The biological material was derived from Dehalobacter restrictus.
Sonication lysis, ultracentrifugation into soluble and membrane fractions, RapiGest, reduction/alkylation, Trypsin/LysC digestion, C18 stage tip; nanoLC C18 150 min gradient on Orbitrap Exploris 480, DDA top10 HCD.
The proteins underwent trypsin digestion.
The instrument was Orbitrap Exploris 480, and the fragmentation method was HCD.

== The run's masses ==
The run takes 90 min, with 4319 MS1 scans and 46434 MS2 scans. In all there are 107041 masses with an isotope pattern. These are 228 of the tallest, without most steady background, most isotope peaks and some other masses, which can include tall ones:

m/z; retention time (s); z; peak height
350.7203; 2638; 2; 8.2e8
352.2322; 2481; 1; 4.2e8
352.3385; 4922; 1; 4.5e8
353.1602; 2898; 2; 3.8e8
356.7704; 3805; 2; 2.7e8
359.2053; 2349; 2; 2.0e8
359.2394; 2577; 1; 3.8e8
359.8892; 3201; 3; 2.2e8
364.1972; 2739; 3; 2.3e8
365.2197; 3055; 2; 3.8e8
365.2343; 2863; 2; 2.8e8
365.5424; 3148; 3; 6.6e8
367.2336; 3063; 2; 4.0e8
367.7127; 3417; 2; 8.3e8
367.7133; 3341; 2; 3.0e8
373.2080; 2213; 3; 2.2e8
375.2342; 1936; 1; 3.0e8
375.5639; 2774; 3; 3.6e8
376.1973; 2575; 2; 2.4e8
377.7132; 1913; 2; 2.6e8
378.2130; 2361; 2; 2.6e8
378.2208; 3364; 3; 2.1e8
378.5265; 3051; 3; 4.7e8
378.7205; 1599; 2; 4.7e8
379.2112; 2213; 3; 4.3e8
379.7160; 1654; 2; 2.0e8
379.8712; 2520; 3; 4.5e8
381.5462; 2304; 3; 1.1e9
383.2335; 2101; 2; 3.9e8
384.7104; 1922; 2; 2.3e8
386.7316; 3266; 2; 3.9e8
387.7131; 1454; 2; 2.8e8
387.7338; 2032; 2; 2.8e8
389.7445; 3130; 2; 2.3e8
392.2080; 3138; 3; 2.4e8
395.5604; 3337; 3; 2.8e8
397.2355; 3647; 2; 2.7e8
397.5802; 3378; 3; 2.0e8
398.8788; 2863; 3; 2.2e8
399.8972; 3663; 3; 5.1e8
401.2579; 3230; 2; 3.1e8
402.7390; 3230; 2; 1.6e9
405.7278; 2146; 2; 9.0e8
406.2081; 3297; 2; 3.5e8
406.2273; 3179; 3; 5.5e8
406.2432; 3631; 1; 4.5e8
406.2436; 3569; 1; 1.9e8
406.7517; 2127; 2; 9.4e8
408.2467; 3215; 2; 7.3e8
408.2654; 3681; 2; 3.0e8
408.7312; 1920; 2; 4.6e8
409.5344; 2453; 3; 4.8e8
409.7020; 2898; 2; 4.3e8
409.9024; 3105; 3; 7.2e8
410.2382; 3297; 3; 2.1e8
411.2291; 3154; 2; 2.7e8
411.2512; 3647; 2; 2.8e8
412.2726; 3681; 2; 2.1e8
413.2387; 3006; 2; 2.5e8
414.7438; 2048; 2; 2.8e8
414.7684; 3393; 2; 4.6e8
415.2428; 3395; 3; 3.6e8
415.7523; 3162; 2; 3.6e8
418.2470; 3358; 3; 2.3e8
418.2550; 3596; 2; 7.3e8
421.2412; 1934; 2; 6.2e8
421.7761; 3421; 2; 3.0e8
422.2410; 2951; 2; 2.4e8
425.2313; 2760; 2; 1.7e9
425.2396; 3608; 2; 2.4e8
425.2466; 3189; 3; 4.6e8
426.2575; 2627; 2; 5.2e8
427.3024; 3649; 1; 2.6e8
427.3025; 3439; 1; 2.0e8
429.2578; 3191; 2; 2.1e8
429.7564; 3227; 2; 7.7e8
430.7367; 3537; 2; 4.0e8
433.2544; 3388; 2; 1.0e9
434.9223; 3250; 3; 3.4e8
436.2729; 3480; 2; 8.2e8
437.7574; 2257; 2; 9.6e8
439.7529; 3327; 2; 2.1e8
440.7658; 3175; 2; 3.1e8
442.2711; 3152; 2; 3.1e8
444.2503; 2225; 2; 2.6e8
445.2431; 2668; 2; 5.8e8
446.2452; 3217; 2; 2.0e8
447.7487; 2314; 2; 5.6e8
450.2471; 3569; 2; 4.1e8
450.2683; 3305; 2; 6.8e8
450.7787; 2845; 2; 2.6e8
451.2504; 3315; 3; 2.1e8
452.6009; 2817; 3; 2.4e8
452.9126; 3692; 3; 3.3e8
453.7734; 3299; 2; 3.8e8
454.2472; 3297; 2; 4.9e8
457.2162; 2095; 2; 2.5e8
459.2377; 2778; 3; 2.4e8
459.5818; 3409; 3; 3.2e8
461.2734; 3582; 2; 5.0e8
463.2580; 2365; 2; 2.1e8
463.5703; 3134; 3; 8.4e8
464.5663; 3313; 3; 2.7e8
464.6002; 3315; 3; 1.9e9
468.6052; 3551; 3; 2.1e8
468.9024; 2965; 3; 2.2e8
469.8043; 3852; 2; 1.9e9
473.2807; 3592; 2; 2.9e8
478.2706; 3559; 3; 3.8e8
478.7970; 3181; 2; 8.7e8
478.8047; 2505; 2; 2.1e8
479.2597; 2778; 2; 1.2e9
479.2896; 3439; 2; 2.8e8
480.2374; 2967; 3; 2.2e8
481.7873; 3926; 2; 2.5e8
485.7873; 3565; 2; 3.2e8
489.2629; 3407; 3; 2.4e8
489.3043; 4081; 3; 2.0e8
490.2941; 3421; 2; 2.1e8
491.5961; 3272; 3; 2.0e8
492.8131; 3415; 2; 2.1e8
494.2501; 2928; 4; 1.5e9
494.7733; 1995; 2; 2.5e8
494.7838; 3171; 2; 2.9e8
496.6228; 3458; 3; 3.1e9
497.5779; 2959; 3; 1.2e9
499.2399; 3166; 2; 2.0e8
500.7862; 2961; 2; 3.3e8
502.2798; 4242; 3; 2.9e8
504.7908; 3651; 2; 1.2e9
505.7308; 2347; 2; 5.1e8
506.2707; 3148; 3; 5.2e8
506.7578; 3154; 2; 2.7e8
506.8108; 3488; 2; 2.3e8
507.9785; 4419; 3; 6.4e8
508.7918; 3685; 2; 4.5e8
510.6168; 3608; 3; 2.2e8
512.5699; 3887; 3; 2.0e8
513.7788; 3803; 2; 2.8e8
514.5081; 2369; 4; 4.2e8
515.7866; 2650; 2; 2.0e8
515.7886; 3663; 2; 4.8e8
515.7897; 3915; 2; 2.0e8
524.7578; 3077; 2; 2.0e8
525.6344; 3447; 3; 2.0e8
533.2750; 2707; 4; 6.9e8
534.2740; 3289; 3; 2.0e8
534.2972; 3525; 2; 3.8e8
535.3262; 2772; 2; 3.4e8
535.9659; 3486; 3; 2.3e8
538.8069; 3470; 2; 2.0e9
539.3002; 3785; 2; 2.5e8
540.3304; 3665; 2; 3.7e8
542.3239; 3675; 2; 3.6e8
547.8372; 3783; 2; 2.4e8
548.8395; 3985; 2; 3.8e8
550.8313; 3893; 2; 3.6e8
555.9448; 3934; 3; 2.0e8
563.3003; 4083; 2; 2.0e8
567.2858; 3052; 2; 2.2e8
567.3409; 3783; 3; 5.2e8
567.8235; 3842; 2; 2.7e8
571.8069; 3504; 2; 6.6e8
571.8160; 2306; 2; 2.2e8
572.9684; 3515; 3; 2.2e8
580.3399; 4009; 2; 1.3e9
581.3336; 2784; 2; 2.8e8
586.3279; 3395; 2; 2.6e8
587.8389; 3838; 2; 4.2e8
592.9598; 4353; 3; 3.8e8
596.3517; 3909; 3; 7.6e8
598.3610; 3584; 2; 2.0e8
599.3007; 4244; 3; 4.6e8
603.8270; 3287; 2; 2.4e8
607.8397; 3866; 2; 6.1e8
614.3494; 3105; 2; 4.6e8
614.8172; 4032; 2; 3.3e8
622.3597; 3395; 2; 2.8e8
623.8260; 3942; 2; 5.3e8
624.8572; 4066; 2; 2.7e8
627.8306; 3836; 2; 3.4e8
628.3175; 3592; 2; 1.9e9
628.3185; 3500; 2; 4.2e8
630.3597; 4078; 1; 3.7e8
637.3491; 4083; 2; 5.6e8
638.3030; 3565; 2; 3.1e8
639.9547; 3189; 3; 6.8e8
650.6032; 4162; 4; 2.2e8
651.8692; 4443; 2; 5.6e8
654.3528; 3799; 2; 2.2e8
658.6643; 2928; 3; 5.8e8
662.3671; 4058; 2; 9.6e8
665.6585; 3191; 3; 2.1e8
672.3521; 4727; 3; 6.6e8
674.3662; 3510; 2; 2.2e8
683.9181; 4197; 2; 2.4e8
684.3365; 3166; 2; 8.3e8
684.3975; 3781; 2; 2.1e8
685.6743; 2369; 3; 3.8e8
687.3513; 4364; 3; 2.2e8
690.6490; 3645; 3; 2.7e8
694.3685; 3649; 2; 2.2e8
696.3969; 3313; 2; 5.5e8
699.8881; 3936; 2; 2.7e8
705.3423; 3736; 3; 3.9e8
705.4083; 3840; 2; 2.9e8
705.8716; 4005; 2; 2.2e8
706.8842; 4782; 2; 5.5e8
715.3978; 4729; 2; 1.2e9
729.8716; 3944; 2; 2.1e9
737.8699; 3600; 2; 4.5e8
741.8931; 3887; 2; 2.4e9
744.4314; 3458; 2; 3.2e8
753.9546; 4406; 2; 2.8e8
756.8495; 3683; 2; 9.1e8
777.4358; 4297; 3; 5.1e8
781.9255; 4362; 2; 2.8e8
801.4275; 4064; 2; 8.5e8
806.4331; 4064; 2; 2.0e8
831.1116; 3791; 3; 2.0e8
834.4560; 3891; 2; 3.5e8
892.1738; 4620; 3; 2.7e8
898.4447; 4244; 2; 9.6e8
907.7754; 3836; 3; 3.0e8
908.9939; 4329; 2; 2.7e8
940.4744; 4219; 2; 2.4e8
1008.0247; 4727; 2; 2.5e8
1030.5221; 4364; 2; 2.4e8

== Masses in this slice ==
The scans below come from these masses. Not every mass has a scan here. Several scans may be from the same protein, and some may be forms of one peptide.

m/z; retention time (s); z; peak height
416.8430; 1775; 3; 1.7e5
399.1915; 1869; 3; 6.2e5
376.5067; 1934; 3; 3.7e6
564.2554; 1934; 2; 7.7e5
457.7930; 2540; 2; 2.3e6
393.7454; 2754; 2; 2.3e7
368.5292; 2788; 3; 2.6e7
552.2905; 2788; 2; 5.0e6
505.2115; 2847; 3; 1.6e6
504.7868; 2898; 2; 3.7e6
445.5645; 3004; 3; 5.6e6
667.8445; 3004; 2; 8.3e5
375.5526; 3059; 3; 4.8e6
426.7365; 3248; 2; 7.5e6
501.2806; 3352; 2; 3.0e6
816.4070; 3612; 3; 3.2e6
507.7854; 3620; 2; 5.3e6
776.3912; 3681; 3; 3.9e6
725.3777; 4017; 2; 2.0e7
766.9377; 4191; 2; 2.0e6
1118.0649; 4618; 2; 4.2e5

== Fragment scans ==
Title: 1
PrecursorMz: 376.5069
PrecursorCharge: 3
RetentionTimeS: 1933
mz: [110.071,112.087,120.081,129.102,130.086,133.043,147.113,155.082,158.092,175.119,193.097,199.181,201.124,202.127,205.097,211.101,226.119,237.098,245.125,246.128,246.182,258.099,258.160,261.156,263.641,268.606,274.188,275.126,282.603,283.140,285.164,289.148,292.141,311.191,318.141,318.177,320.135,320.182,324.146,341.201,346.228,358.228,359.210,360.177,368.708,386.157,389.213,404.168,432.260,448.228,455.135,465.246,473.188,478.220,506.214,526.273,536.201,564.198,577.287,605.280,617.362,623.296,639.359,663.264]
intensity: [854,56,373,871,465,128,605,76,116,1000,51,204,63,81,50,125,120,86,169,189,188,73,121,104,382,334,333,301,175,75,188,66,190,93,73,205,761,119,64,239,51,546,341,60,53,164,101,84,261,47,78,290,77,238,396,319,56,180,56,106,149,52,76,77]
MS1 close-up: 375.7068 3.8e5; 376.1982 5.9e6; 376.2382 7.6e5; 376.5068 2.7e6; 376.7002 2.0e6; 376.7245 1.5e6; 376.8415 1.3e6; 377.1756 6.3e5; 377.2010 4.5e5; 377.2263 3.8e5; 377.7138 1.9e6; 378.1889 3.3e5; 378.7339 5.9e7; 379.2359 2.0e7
Marked peaks:
147.113	y1
261.156	y2
318.177	y3
465.246	y4
275.126	b2
404.168	b3
564.198	b4
282.603	b4++
663.264	b5
129.102	y1-H2O
130.086	y1-NH3
386.157	b3-H2O
536.201	a4
110.071	imm(H)
120.081	imm(F)
133.043	imm(C(cam))
Leading candidate: HHEC(+57.02)VFGNK
Estimated probability: 99%

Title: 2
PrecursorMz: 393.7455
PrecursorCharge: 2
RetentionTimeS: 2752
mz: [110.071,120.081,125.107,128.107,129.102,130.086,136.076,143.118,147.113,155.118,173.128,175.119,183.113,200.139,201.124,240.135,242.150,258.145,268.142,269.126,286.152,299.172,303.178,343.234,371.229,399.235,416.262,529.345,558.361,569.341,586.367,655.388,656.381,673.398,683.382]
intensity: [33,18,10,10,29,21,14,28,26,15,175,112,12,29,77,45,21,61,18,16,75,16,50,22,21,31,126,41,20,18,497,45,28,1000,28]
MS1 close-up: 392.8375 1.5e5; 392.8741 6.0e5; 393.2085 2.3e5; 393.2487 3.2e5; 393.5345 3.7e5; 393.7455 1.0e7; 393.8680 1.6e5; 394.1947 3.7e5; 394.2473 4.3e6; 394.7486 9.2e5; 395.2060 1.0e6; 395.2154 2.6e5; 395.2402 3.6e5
Marked peaks:
175.119	y1
303.178	y2
416.262	y3
529.345	y4
586.367	y5
673.398	y6
201.124	b2
258.145	b3
371.229	b4
286.152	y2-NH3
399.235	y3-NH3
569.341	y5-NH3
655.388	y6-H2O
183.113	b2-H2O
240.135	b3-H2O
173.128	a2
343.234	a4
242.150	int(IQ)
Leading candidate: ISGLIQR
Estimated probability: 98%

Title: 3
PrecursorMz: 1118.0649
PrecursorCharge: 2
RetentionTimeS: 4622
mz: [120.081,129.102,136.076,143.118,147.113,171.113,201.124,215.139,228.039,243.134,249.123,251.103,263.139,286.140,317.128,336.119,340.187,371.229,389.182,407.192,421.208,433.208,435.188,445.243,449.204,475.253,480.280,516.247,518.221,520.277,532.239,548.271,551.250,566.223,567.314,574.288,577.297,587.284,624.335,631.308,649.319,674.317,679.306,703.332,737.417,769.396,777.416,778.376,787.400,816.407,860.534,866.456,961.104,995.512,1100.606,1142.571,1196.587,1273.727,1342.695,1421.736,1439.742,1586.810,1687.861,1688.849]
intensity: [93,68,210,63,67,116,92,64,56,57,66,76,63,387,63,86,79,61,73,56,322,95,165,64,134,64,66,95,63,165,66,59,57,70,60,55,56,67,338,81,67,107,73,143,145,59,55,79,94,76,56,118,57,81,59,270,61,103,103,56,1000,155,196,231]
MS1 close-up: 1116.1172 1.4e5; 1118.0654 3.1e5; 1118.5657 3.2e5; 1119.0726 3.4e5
Marked peaks:
147.113	y1
480.280	y4
567.314	y5
624.335	y6
737.417	y7
866.456	y8
995.512	y9
1142.571	y10
1342.695	y12
1439.742	y13
1586.810	y14
1687.861	y15
171.113	b2
286.140	b3
449.204	b4
548.271	b5
649.319	b6
129.102	y1-H2O
1421.736	y13-H2O
631.308	b6-H2O
778.376	b7-H2O
143.118	a2
421.208	a4
520.277	a5
201.124	int(VT)
215.139	int(EI-CO)
243.134	int(EI)
249.123	int(TF)
263.139	int(YV)
336.119	int(GDY)
435.188	int(GDYV)
445.243	int(VTFP)
574.288	int(PTVFE)
703.332	int(PTVFEE)
120.081	imm(F)
136.076	imm(Y)
Leading candidate: LGDYVTFPTVFEEIGSGLYK
Estimated probability: 99%

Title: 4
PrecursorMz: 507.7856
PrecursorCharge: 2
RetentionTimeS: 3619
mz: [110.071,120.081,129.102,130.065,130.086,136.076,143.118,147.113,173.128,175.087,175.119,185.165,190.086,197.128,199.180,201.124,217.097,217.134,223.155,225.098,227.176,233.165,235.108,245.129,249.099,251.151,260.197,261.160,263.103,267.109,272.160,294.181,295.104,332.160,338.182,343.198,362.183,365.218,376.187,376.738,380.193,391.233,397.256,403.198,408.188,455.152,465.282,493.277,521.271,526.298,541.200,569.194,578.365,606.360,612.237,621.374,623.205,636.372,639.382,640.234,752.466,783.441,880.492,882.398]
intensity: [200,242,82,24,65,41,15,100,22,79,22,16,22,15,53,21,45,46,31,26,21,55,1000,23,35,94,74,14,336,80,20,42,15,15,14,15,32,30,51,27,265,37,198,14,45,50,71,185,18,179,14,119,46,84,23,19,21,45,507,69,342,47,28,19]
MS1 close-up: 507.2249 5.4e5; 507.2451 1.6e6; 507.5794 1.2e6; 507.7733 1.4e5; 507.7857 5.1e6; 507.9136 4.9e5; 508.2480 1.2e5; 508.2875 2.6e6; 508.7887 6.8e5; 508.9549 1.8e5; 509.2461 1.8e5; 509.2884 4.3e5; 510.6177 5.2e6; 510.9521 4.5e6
Marked peaks:
147.113	y1
260.197	y2
397.256	y3
526.298	y4
639.382	y5
752.466	y6
376.738	y6++
263.103	b2
376.187	b3
129.102	y1-H2O
130.086	y1-NH3
621.374	y5-H2O
235.108	a2
199.180	int(IL-CO)
223.155	int(HL-CO)
227.176	int(IL)
233.165	int(FI-CO)
249.099	int(EH-H2O)
251.151	int(HL)
261.160	int(FI)
267.109	int(EH)
362.183	int(LEH-H2O)
380.193	int(LEH)
493.277	int(ILEH)
110.071	imm(H)
120.081	imm(F)
Leading candidate: DFILEHLK
Estimated probability: 99%
Likely also present: HSDDNAPFSALAFK [z=3] - b2 225.098, y2 294.181, y3 365.218, b4 455.152, b5 569.194, y6 636.372, b6 640.234, y7 783.441, y8 880.492

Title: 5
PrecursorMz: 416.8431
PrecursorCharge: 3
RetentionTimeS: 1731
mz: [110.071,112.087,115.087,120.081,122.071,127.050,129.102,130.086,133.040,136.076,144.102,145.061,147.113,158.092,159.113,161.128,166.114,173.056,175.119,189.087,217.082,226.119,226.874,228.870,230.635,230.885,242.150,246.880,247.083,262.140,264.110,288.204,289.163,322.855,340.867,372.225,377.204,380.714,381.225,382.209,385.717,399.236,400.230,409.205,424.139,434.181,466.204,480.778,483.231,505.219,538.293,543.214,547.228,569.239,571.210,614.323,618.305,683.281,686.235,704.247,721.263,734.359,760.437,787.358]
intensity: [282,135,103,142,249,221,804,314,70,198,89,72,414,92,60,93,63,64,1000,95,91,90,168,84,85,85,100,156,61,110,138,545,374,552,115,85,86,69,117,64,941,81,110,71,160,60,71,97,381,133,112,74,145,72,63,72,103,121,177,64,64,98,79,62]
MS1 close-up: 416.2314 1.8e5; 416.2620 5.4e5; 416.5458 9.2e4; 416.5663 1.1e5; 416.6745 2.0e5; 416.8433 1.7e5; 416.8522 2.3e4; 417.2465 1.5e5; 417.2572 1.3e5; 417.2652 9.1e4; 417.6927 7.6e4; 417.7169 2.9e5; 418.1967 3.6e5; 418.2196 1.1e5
Marked peaks: no assignments
Leading candidate: none found

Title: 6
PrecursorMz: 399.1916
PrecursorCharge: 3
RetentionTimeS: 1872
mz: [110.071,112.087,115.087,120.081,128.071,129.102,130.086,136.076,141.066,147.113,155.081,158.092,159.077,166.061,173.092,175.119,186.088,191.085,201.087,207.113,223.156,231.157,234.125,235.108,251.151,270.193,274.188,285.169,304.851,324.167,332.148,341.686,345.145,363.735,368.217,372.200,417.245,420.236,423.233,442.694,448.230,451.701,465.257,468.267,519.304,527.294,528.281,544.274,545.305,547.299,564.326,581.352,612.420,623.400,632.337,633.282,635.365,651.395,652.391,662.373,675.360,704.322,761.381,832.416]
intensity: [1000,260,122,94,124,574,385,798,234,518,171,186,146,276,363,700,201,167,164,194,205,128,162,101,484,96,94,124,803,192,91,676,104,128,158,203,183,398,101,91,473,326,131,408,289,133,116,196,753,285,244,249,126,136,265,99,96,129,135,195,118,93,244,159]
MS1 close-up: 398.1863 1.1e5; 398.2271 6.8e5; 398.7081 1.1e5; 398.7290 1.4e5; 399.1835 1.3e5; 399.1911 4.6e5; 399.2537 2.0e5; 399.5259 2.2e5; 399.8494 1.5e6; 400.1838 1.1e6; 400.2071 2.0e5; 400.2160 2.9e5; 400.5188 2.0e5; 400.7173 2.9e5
Marked peaks:
147.113	y1
632.337	y5
761.381	y6
832.416	y7
201.087	b2
129.102	y1-H2O
130.086	y1-NH3
173.092	a2
112.087	imm(R-NH3)
136.076	imm(Y)
Leading candidate: AEYAEEEARK
Estimated probability: 99%

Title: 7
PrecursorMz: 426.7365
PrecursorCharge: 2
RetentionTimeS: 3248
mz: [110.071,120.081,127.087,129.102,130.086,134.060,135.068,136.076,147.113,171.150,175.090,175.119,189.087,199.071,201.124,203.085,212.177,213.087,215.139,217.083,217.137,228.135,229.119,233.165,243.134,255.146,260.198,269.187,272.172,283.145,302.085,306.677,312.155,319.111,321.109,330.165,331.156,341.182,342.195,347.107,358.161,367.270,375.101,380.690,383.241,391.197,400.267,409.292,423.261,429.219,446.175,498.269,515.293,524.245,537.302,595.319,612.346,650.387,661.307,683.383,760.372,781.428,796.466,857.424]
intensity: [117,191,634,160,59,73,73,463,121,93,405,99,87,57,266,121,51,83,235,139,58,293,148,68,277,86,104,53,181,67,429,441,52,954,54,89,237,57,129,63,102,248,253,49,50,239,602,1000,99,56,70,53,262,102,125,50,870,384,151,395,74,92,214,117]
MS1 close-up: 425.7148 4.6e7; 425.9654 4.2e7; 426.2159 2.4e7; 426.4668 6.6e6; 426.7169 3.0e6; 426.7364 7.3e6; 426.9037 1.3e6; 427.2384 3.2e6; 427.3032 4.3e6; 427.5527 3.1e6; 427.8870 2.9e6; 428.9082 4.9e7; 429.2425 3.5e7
Marked peaks:
147.113	y1
260.198	y2
423.261	y3
537.302	y4
650.387	y5
781.428	y6
203.085	b2
129.102	y1-H2O
130.086	y1-NH3
175.090	a2
136.076	imm(Y)
Leading candidate: AMLNYLK
Estimated probability: 99%
Likely also present: YFLPVHGEYR [z=3] - y1 175.119, y4 524.245, y5 661.307, y6 760.372, y7 857.424

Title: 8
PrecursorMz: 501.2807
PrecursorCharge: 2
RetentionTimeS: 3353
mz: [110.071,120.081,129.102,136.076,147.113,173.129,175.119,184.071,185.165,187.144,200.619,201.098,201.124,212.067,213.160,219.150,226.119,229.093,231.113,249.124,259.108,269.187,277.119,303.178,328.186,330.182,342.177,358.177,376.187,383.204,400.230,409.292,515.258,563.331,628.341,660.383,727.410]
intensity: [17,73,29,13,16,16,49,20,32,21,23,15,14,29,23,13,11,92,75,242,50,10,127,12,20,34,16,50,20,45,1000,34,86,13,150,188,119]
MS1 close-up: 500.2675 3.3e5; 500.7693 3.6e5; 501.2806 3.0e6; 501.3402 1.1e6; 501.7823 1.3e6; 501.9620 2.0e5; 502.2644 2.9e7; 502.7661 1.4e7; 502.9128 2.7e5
Marked peaks:
175.119	y1
563.331	y4
660.383	y5
229.093	b2
342.177	b3
212.067	b2-NH3
201.098	a2
120.081	imm(F)
Leading candidate: NNIPLQFR
Estimated probability: 98%
Likely also present: EFVLDPGAR [z=2] - b2 277.119, y3 303.178, b3 376.187, y4 400.230, y5 515.258, y6 628.341, y7 727.410

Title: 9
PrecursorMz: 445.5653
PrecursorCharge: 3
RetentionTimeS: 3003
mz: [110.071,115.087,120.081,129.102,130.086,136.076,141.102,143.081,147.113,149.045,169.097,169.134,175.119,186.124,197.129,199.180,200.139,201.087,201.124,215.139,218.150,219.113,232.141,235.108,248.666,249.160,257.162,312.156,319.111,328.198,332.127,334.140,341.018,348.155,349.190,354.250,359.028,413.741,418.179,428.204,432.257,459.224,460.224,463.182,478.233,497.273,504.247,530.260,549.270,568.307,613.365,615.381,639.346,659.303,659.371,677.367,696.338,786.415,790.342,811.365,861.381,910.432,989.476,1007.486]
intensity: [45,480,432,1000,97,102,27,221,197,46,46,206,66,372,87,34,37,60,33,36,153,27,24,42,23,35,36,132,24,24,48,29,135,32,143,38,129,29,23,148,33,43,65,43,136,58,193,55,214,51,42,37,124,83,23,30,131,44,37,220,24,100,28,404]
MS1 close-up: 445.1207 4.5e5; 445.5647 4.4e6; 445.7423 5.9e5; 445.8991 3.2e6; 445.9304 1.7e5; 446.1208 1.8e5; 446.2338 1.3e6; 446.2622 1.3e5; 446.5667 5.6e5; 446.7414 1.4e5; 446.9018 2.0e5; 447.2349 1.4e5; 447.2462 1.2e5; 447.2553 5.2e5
Marked peaks:
147.113	y1
218.150	y2
349.190	y3
478.233	y4
549.270	y5
696.338	y6
811.365	y7
910.432	y8
1007.486	y9
504.247	y9++
143.081	b2
328.198	b4
639.346	b7
786.415	b8
129.102	y1-H2O
130.086	y1-NH3
200.139	y2-H2O
201.124	y2-NH3
460.224	y4-H2O
989.476	y9-H2O
115.087	a2
169.134	int(PV-CO)
186.124	int(GK)
197.129	int(PV)
201.087	int(AE)
219.113	int(FA)
257.162	int(AGK)
312.156	int(PVD)
332.127	int(AEM)
334.140	int(DFA)
348.155	int(FAE)
459.224	int(PVDF)
463.182	int(DFAE)
530.260	int(PVDFA)
659.303	int(PVDFAE)
120.081	imm(F)
Leading candidate: AAGKPVDFAEMAK
Estimated probability: 99%

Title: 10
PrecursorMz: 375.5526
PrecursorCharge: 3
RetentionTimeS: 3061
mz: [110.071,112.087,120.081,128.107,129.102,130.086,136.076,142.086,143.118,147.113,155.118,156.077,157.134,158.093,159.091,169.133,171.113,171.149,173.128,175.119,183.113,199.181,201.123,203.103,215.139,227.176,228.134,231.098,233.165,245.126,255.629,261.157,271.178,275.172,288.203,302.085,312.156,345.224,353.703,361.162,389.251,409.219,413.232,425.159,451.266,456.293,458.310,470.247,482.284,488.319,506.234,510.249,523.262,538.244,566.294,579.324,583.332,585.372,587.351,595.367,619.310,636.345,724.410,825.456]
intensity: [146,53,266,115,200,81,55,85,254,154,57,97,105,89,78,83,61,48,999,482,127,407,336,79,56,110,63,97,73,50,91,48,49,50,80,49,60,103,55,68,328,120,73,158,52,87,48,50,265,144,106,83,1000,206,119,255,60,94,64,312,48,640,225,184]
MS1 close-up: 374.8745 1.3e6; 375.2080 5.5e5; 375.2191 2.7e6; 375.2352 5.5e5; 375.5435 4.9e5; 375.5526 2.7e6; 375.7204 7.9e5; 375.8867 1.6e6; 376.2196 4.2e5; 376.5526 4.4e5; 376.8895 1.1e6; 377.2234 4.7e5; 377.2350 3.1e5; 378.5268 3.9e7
Marked peaks:
156.077	y1
482.284	y4
595.367	y5
724.410	y6
825.456	y7
413.232	y7++
201.123	b2
353.703	y6-H2O++
183.113	b2-H2O
173.128	a2
110.071	imm(H)
112.087	imm(R-NH3)
Leading candidate: TVVTELGLRH
Estimated probability: 99%

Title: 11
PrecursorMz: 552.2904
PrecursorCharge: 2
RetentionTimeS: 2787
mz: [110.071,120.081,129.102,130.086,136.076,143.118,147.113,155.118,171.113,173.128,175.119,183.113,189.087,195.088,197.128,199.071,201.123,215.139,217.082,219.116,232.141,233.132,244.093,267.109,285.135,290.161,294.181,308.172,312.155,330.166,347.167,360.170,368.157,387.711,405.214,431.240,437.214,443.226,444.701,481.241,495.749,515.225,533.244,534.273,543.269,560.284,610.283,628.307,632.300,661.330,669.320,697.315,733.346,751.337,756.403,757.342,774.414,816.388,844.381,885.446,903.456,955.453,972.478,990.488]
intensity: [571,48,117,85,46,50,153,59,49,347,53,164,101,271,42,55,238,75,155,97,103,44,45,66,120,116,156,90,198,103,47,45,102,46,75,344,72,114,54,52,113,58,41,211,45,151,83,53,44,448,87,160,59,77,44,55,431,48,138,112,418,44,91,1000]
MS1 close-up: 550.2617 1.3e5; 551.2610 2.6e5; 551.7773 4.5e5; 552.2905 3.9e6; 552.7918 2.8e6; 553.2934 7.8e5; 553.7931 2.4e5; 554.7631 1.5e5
Marked peaks:
147.113	y1
294.181	y2
431.240	y3
560.284	y4
661.330	y5
774.414	y6
387.711	y6++
903.456	y7
990.488	y8
495.749	y8++
201.123	b2
330.166	b3
129.102	y1-H2O
130.086	y1-NH3
756.403	y6-H2O
885.446	y7-H2O
443.226	y7-H2O++
972.478	y8-H2O
183.113	b2-H2O
312.155	b3-H2O
173.128	a2
189.087	int(SE-CO)
197.128	int(LT-H2O)
199.071	int(SE-H2O)
215.139	int(LT)
217.082	int(SE)
267.109	int(EH)
285.135	int(HF)
368.157	int(TEH)
481.241	int(LTEH)
515.225	int(TEHF)
110.071	imm(H)
120.081	imm(F)
Leading candidate: ISELTEHFK
Estimated probability: 99%

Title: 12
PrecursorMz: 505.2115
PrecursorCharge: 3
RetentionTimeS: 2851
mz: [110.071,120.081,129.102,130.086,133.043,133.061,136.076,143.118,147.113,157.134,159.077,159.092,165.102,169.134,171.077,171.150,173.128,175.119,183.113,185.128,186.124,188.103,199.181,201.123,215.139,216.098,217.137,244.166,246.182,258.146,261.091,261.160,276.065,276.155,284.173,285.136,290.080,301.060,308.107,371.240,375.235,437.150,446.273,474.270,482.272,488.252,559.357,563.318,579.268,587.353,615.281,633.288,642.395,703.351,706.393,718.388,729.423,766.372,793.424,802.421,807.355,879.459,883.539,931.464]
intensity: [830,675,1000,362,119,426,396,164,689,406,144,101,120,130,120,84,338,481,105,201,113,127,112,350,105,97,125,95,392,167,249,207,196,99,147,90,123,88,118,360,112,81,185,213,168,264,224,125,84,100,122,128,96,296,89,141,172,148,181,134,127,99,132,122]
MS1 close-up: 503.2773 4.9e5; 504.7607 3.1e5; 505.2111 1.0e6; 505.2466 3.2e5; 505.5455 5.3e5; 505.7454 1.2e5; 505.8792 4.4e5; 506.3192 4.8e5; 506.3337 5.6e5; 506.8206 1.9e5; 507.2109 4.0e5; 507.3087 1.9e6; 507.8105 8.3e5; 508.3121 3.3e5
Marked peaks: no assignments
Leading candidate: unidentified

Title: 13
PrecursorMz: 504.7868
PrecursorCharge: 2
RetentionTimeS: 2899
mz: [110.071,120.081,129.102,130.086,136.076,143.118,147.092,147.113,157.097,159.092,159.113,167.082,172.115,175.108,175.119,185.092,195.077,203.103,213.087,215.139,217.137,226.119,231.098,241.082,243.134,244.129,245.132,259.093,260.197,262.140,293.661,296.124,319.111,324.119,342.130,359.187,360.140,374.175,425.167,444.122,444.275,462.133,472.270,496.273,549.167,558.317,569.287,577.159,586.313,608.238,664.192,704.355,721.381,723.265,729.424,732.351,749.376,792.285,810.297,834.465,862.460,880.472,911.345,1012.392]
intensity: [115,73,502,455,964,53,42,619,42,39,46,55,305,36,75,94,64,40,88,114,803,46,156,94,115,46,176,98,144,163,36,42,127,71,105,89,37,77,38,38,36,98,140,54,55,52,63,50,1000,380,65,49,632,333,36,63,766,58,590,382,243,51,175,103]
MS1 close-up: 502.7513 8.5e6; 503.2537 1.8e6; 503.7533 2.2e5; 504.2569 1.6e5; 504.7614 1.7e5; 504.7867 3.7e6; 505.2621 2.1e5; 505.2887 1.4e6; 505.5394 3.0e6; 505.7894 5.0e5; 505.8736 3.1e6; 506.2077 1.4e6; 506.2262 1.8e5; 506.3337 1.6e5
Relative to scan 7, this peptide measures about 156.10 Da heavier. The peaks in common include that scan's y1 and y2. Shifted by that mass: scan 7's b2 to 359.187 (b3 here).
Marked peaks:
147.113	y1
260.197	y2
359.187	b3
472.270	b4
586.313	b5
293.661	b5++
749.376	b6
862.460	b7
129.102	y1-H2O
130.086	y1-NH3
569.287	b5-NH3
732.351	b6-NH3
444.275	a4
558.317	a5
721.381	a6
834.465	a7
496.273	p-NH3++
136.076	imm(Y)
Leading candidate: RAMLNYLK
Estimated probability: 95%

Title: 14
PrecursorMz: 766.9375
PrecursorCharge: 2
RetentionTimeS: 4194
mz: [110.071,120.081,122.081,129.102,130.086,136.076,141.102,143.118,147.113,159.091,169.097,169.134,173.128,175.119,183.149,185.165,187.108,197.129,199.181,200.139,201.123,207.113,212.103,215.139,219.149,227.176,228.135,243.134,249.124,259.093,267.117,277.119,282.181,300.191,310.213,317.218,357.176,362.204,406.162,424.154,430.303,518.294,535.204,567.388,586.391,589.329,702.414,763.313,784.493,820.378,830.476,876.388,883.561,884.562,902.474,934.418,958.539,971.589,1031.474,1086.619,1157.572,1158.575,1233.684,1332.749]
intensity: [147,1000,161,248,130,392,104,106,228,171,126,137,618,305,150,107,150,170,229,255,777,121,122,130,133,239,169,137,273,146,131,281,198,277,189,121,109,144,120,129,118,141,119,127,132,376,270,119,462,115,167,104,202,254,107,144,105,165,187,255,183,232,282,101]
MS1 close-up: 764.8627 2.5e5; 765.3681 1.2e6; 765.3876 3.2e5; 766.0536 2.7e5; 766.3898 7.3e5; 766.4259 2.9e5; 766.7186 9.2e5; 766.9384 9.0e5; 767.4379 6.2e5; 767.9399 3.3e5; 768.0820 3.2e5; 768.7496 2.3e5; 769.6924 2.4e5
Marked peaks:
147.113	y1
317.218	y3
430.303	y4
586.391	y6
884.562	y9
971.589	y10
1086.619	y11
1233.684	y12
1332.749	y13
201.123	b2
300.191	b3
129.102	y1-H2O
130.086	y1-NH3
282.181	b3-H2O
173.128	a2
120.081	imm(F)
Leading candidate: TVVFDSGLQGVIGLK
Estimated probability: 99%

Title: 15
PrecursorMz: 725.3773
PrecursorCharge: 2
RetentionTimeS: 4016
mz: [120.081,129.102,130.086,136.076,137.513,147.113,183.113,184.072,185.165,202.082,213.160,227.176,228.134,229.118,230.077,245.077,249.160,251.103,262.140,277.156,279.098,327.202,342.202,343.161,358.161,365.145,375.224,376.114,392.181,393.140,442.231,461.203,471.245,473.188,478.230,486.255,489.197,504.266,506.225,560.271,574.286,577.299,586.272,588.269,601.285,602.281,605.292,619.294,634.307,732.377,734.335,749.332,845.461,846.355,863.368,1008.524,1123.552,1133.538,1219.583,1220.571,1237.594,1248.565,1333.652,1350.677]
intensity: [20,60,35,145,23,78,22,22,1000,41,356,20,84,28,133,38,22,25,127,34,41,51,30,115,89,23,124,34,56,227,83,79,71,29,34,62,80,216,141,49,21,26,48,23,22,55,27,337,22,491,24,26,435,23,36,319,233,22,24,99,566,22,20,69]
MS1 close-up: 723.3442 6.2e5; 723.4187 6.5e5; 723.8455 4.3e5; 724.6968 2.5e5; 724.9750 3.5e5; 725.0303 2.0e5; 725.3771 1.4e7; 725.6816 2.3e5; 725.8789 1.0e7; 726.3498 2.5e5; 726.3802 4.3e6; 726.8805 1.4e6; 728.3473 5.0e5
Marked peaks:
147.113	y1
262.140	y2
375.224	y3
504.266	y4
619.294	y5
732.377	y6
845.461	y7
1008.524	y8
1123.552	y9
1237.594	y10
1350.677	y11
213.160	b2
327.202	b3
442.231	b4
605.292	b5
129.102	y1-H2O
130.086	y1-NH3
486.255	y4-H2O
601.285	y5-H2O
1219.583	y10-H2O
1220.571	y10-NH3
1333.652	y11-NH3
588.269	b5-NH3
185.165	a2
577.299	a5
202.082	int(ND-CO)
227.176	int(LL)
228.134	int(LN)
229.118	int(LD)
230.077	int(ND)
245.077	int(DE)
249.160	int(YL-CO)
251.103	int(DY-CO)
277.156	int(YL)
279.098	int(DY)
342.202	int(LLD)
343.161	int(LND)
358.161	int(LDE)
392.181	int(DYL)
393.140	int(NDY)
471.245	int(LLDE)
473.188	int(DELD)
506.225	int(LNDY)
136.076	imm(Y)
Leading candidate: VLNDYLLDELDK
Estimated probability: 99%

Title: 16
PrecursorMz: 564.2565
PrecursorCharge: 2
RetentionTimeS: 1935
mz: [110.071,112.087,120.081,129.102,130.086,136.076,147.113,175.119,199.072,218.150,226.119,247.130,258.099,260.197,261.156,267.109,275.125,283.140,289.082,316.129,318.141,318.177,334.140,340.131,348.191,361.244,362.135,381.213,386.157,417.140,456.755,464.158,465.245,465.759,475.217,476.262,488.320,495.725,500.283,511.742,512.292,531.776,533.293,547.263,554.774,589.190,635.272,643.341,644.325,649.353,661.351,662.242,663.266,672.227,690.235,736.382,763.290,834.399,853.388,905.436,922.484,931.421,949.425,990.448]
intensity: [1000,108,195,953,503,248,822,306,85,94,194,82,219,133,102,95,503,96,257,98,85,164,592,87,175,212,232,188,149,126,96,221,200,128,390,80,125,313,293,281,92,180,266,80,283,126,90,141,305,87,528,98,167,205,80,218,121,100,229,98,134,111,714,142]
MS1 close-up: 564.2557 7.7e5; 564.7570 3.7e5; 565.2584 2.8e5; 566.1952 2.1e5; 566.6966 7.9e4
The same neutral mass as scan 1, in a different charge state and at about the same time. The peaks in common include scan 1's b2, b5, y1, y2, y3 and y4.
Marked peaks:
147.113	y1
261.156	y2
318.177	y3
465.245	y4
853.388	y7
990.448	y8
495.725	y8++
275.125	b2
663.266	b5
129.102	y1-H2O
130.086	y1-NH3
386.157	b3-H2O
247.130	a2
635.272	a5
110.071	imm(H)
120.081	imm(F)
Leading candidate: HHEC(+57.02)VFGNK
Estimated probability: 99%

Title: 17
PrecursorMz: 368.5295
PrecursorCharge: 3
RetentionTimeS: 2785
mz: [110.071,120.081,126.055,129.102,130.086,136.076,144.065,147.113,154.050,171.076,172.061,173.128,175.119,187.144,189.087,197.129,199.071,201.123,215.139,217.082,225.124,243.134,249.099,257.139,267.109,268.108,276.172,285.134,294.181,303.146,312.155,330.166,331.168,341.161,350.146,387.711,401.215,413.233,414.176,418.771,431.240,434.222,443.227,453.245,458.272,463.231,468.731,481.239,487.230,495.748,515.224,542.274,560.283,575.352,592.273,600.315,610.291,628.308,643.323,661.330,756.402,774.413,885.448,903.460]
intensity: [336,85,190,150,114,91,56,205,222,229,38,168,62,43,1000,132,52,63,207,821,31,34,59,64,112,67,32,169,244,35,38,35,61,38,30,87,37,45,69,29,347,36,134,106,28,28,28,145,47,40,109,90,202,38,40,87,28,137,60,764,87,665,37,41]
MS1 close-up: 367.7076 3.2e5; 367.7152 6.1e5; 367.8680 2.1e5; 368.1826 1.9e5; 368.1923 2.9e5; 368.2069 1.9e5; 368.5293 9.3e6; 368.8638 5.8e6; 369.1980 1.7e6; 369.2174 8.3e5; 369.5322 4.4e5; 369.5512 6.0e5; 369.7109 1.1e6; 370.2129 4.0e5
The same neutral mass as scan 11, at another charge and at about the same time. The peaks in common include scan 11's y2, y3, y4, y5, y6, y6++, y7 and y8++.
Marked peaks:
147.113	y1
294.181	y2
431.240	y3
560.283	y4
661.330	y5
331.168	y5++
774.413	y6
387.711	y6++
903.460	y7
495.748	y8++
201.123	b2
330.166	b3
129.102	y1-H2O
130.086	y1-NH3
276.172	y2-H2O
413.233	y3-H2O
542.274	y4-H2O
643.323	y5-H2O
756.402	y6-H2O
885.448	y7-H2O
443.227	y7-H2O++
487.230	y8-NH3++
312.155	b3-H2O
173.128	a2
187.144	int(LT-CO)
189.087	int(SE-CO)
197.129	int(LT-H2O)
199.071	int(SE-H2O)
215.139	int(LT)
217.082	int(SE)
225.124	int(EL-H2O)
243.134	int(EL)
249.099	int(EH-H2O)
257.139	int(HF-CO)
267.109	int(EH)
285.134	int(HF)
414.176	int(EHF)
481.239	int(LTEH)
515.224	int(TEHF)
110.071	imm(H)
120.081	imm(F)
Leading candidate: ISELTEHFK
Estimated probability: 99%

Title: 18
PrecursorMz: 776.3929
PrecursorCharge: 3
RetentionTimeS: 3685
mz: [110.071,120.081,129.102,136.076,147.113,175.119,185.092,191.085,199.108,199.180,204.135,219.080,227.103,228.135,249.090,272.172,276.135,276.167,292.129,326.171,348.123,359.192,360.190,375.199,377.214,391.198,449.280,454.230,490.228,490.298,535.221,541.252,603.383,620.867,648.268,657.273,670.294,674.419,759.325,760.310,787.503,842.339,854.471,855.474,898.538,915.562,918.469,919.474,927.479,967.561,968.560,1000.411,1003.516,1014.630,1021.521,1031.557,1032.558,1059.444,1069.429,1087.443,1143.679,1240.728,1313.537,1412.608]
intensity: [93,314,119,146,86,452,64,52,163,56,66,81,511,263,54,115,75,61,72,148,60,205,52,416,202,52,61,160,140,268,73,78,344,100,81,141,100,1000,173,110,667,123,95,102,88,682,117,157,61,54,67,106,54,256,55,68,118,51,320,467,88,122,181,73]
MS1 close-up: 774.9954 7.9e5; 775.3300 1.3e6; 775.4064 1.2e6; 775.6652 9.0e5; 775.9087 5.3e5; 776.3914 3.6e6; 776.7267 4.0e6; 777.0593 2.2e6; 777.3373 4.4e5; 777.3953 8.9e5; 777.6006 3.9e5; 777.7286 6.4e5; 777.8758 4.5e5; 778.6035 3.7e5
Marked peaks:
175.119	y1
276.167	y2
377.214	y3
490.298	y4
603.383	y5
674.419	y6
787.503	y7
915.562	y8
1014.630	y9
1143.679	y10
1240.728	y11
620.867	y11++
276.135	b2
541.252	b4
670.294	b5
842.339	b7
1000.411	b9
1087.443	b10
1313.537	b12
657.273	b12++
1412.608	b13
360.190	y3-NH3
898.538	y8-NH3
449.280	y8-H2O++
1069.429	b10-H2O
535.221	b10-H2O++
648.268	b12-H2O++
1059.444	a10
185.092	int(SP)
199.108	int(PE-CO)
227.103	int(PE)
228.135	int(VQ)
326.171	int(PEV)
454.230	int(PEVQ)
110.071	imm(H)
120.081	imm(F)
Leading candidate: FQQHEGDTGSPEVQIALLTTR
Estimated probability: 99%

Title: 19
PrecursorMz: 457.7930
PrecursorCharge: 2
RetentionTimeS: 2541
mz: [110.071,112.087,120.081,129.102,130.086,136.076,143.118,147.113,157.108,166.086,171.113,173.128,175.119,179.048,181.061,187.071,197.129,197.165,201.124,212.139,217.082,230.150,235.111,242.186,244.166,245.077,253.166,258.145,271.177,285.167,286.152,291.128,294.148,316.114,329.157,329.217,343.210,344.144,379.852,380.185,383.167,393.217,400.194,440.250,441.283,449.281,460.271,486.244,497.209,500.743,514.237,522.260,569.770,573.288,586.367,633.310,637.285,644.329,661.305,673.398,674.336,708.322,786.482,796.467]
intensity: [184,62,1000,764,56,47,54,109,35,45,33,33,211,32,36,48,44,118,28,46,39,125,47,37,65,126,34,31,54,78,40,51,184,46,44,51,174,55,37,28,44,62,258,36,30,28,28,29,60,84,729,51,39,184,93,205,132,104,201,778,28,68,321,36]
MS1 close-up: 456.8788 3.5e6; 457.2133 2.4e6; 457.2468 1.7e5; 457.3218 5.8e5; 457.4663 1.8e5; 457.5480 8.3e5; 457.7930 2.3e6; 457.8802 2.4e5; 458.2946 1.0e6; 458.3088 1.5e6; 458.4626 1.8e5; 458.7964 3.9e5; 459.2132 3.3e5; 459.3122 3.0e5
Relative to scan 2, this peptide measures about 128.10 Da heavier. Shared peaks include scan 2's y1, y5 and y6. Moved by the same mass: that scan's b2 to 329.217 (b3 here).
Marked peaks:
175.119	y1
586.367	y5
673.398	y6
786.482	y7
242.186	b2
329.217	b3
157.108	y1-H2O
286.152	y2-NH3
449.281	p-NH3++
112.087	imm(R-NH3)
Leading candidate: KISGLIQR
Estimated probability: 95%
Likely also present: RQDNFADEVM(+15.99)K [z=3] - y1 147.113, b2 285.167, y2 294.148, y3 393.217, b3 400.194, b4 514.237, y4 522.260, y5 637.285, b5 661.305, y6 708.322

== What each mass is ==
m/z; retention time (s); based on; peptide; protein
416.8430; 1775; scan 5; no label; -
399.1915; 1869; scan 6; AEYAEEEARK; codY
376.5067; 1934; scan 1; HHEC(+57.02)VFGNK; codY
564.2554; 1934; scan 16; HHEC(+57.02)VFGNK; codY
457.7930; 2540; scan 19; KISGLIQR; codY
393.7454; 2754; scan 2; ISGLIQR; codY
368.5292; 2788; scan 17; ISELTEHFK; rpsO
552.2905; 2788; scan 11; ISELTEHFK; rpsO
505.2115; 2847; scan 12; no label; -
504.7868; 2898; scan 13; RAMLNYLK; rpsO
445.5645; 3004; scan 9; AAGKPVDFAEMAK; codY
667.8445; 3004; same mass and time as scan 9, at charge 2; AAGKPVDFAEMAK; codY
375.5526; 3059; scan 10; TVVTELGLRH; rpsO
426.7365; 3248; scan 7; AMLNYLK; rpsO
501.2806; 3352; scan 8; NNIPLQFR; M20/M25/M40 family metallo-hydrolase (A0A857DGQ9)
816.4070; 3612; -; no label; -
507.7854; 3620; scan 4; DFILEHLK; M20/M25/M40 family metallo-hydrolase (A0A857DGQ9)
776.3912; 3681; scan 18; FQQHEGDTGSPEVQIALLTTR; rpsO
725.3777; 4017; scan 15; VLNDYLLDELDK; codY
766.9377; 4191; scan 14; TVVFDSGLQGVIGLK; M20/M25/M40 family metallo-hydrolase (A0A857DGQ9)
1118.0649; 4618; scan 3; LGDYVTFPTVFEEIGSGLYK; M20/M25/M40 family metallo-hydrolase (A0A857DGQ9)

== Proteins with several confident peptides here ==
- Scans 1, 2, 6, 9, 15, 16 and 19: 6 peptides of Global transcriptional regulator CodY (codY, A0A857DFZ3). These scans cover residues 10-30, 103-111, 161-170 and 246-257 of its 263 residues.
- Scans 3, 4, 8 and 14: 4 peptides of M20/M25/M40 family metallo-hydrolase (GQ588_07565, A0A857DGQ9). These scans cover residues 21-28, 103-117, 154-173 and 278-285 of its 351 residues.
- Scans 7, 10, 11, 13, 17 and 18: 5 peptides of Small ribosomal subunit protein uS15 (rpsO, A0A857DIB6). These scans cover residues 14-43, 63-70 and 79-88 of its 88 residues.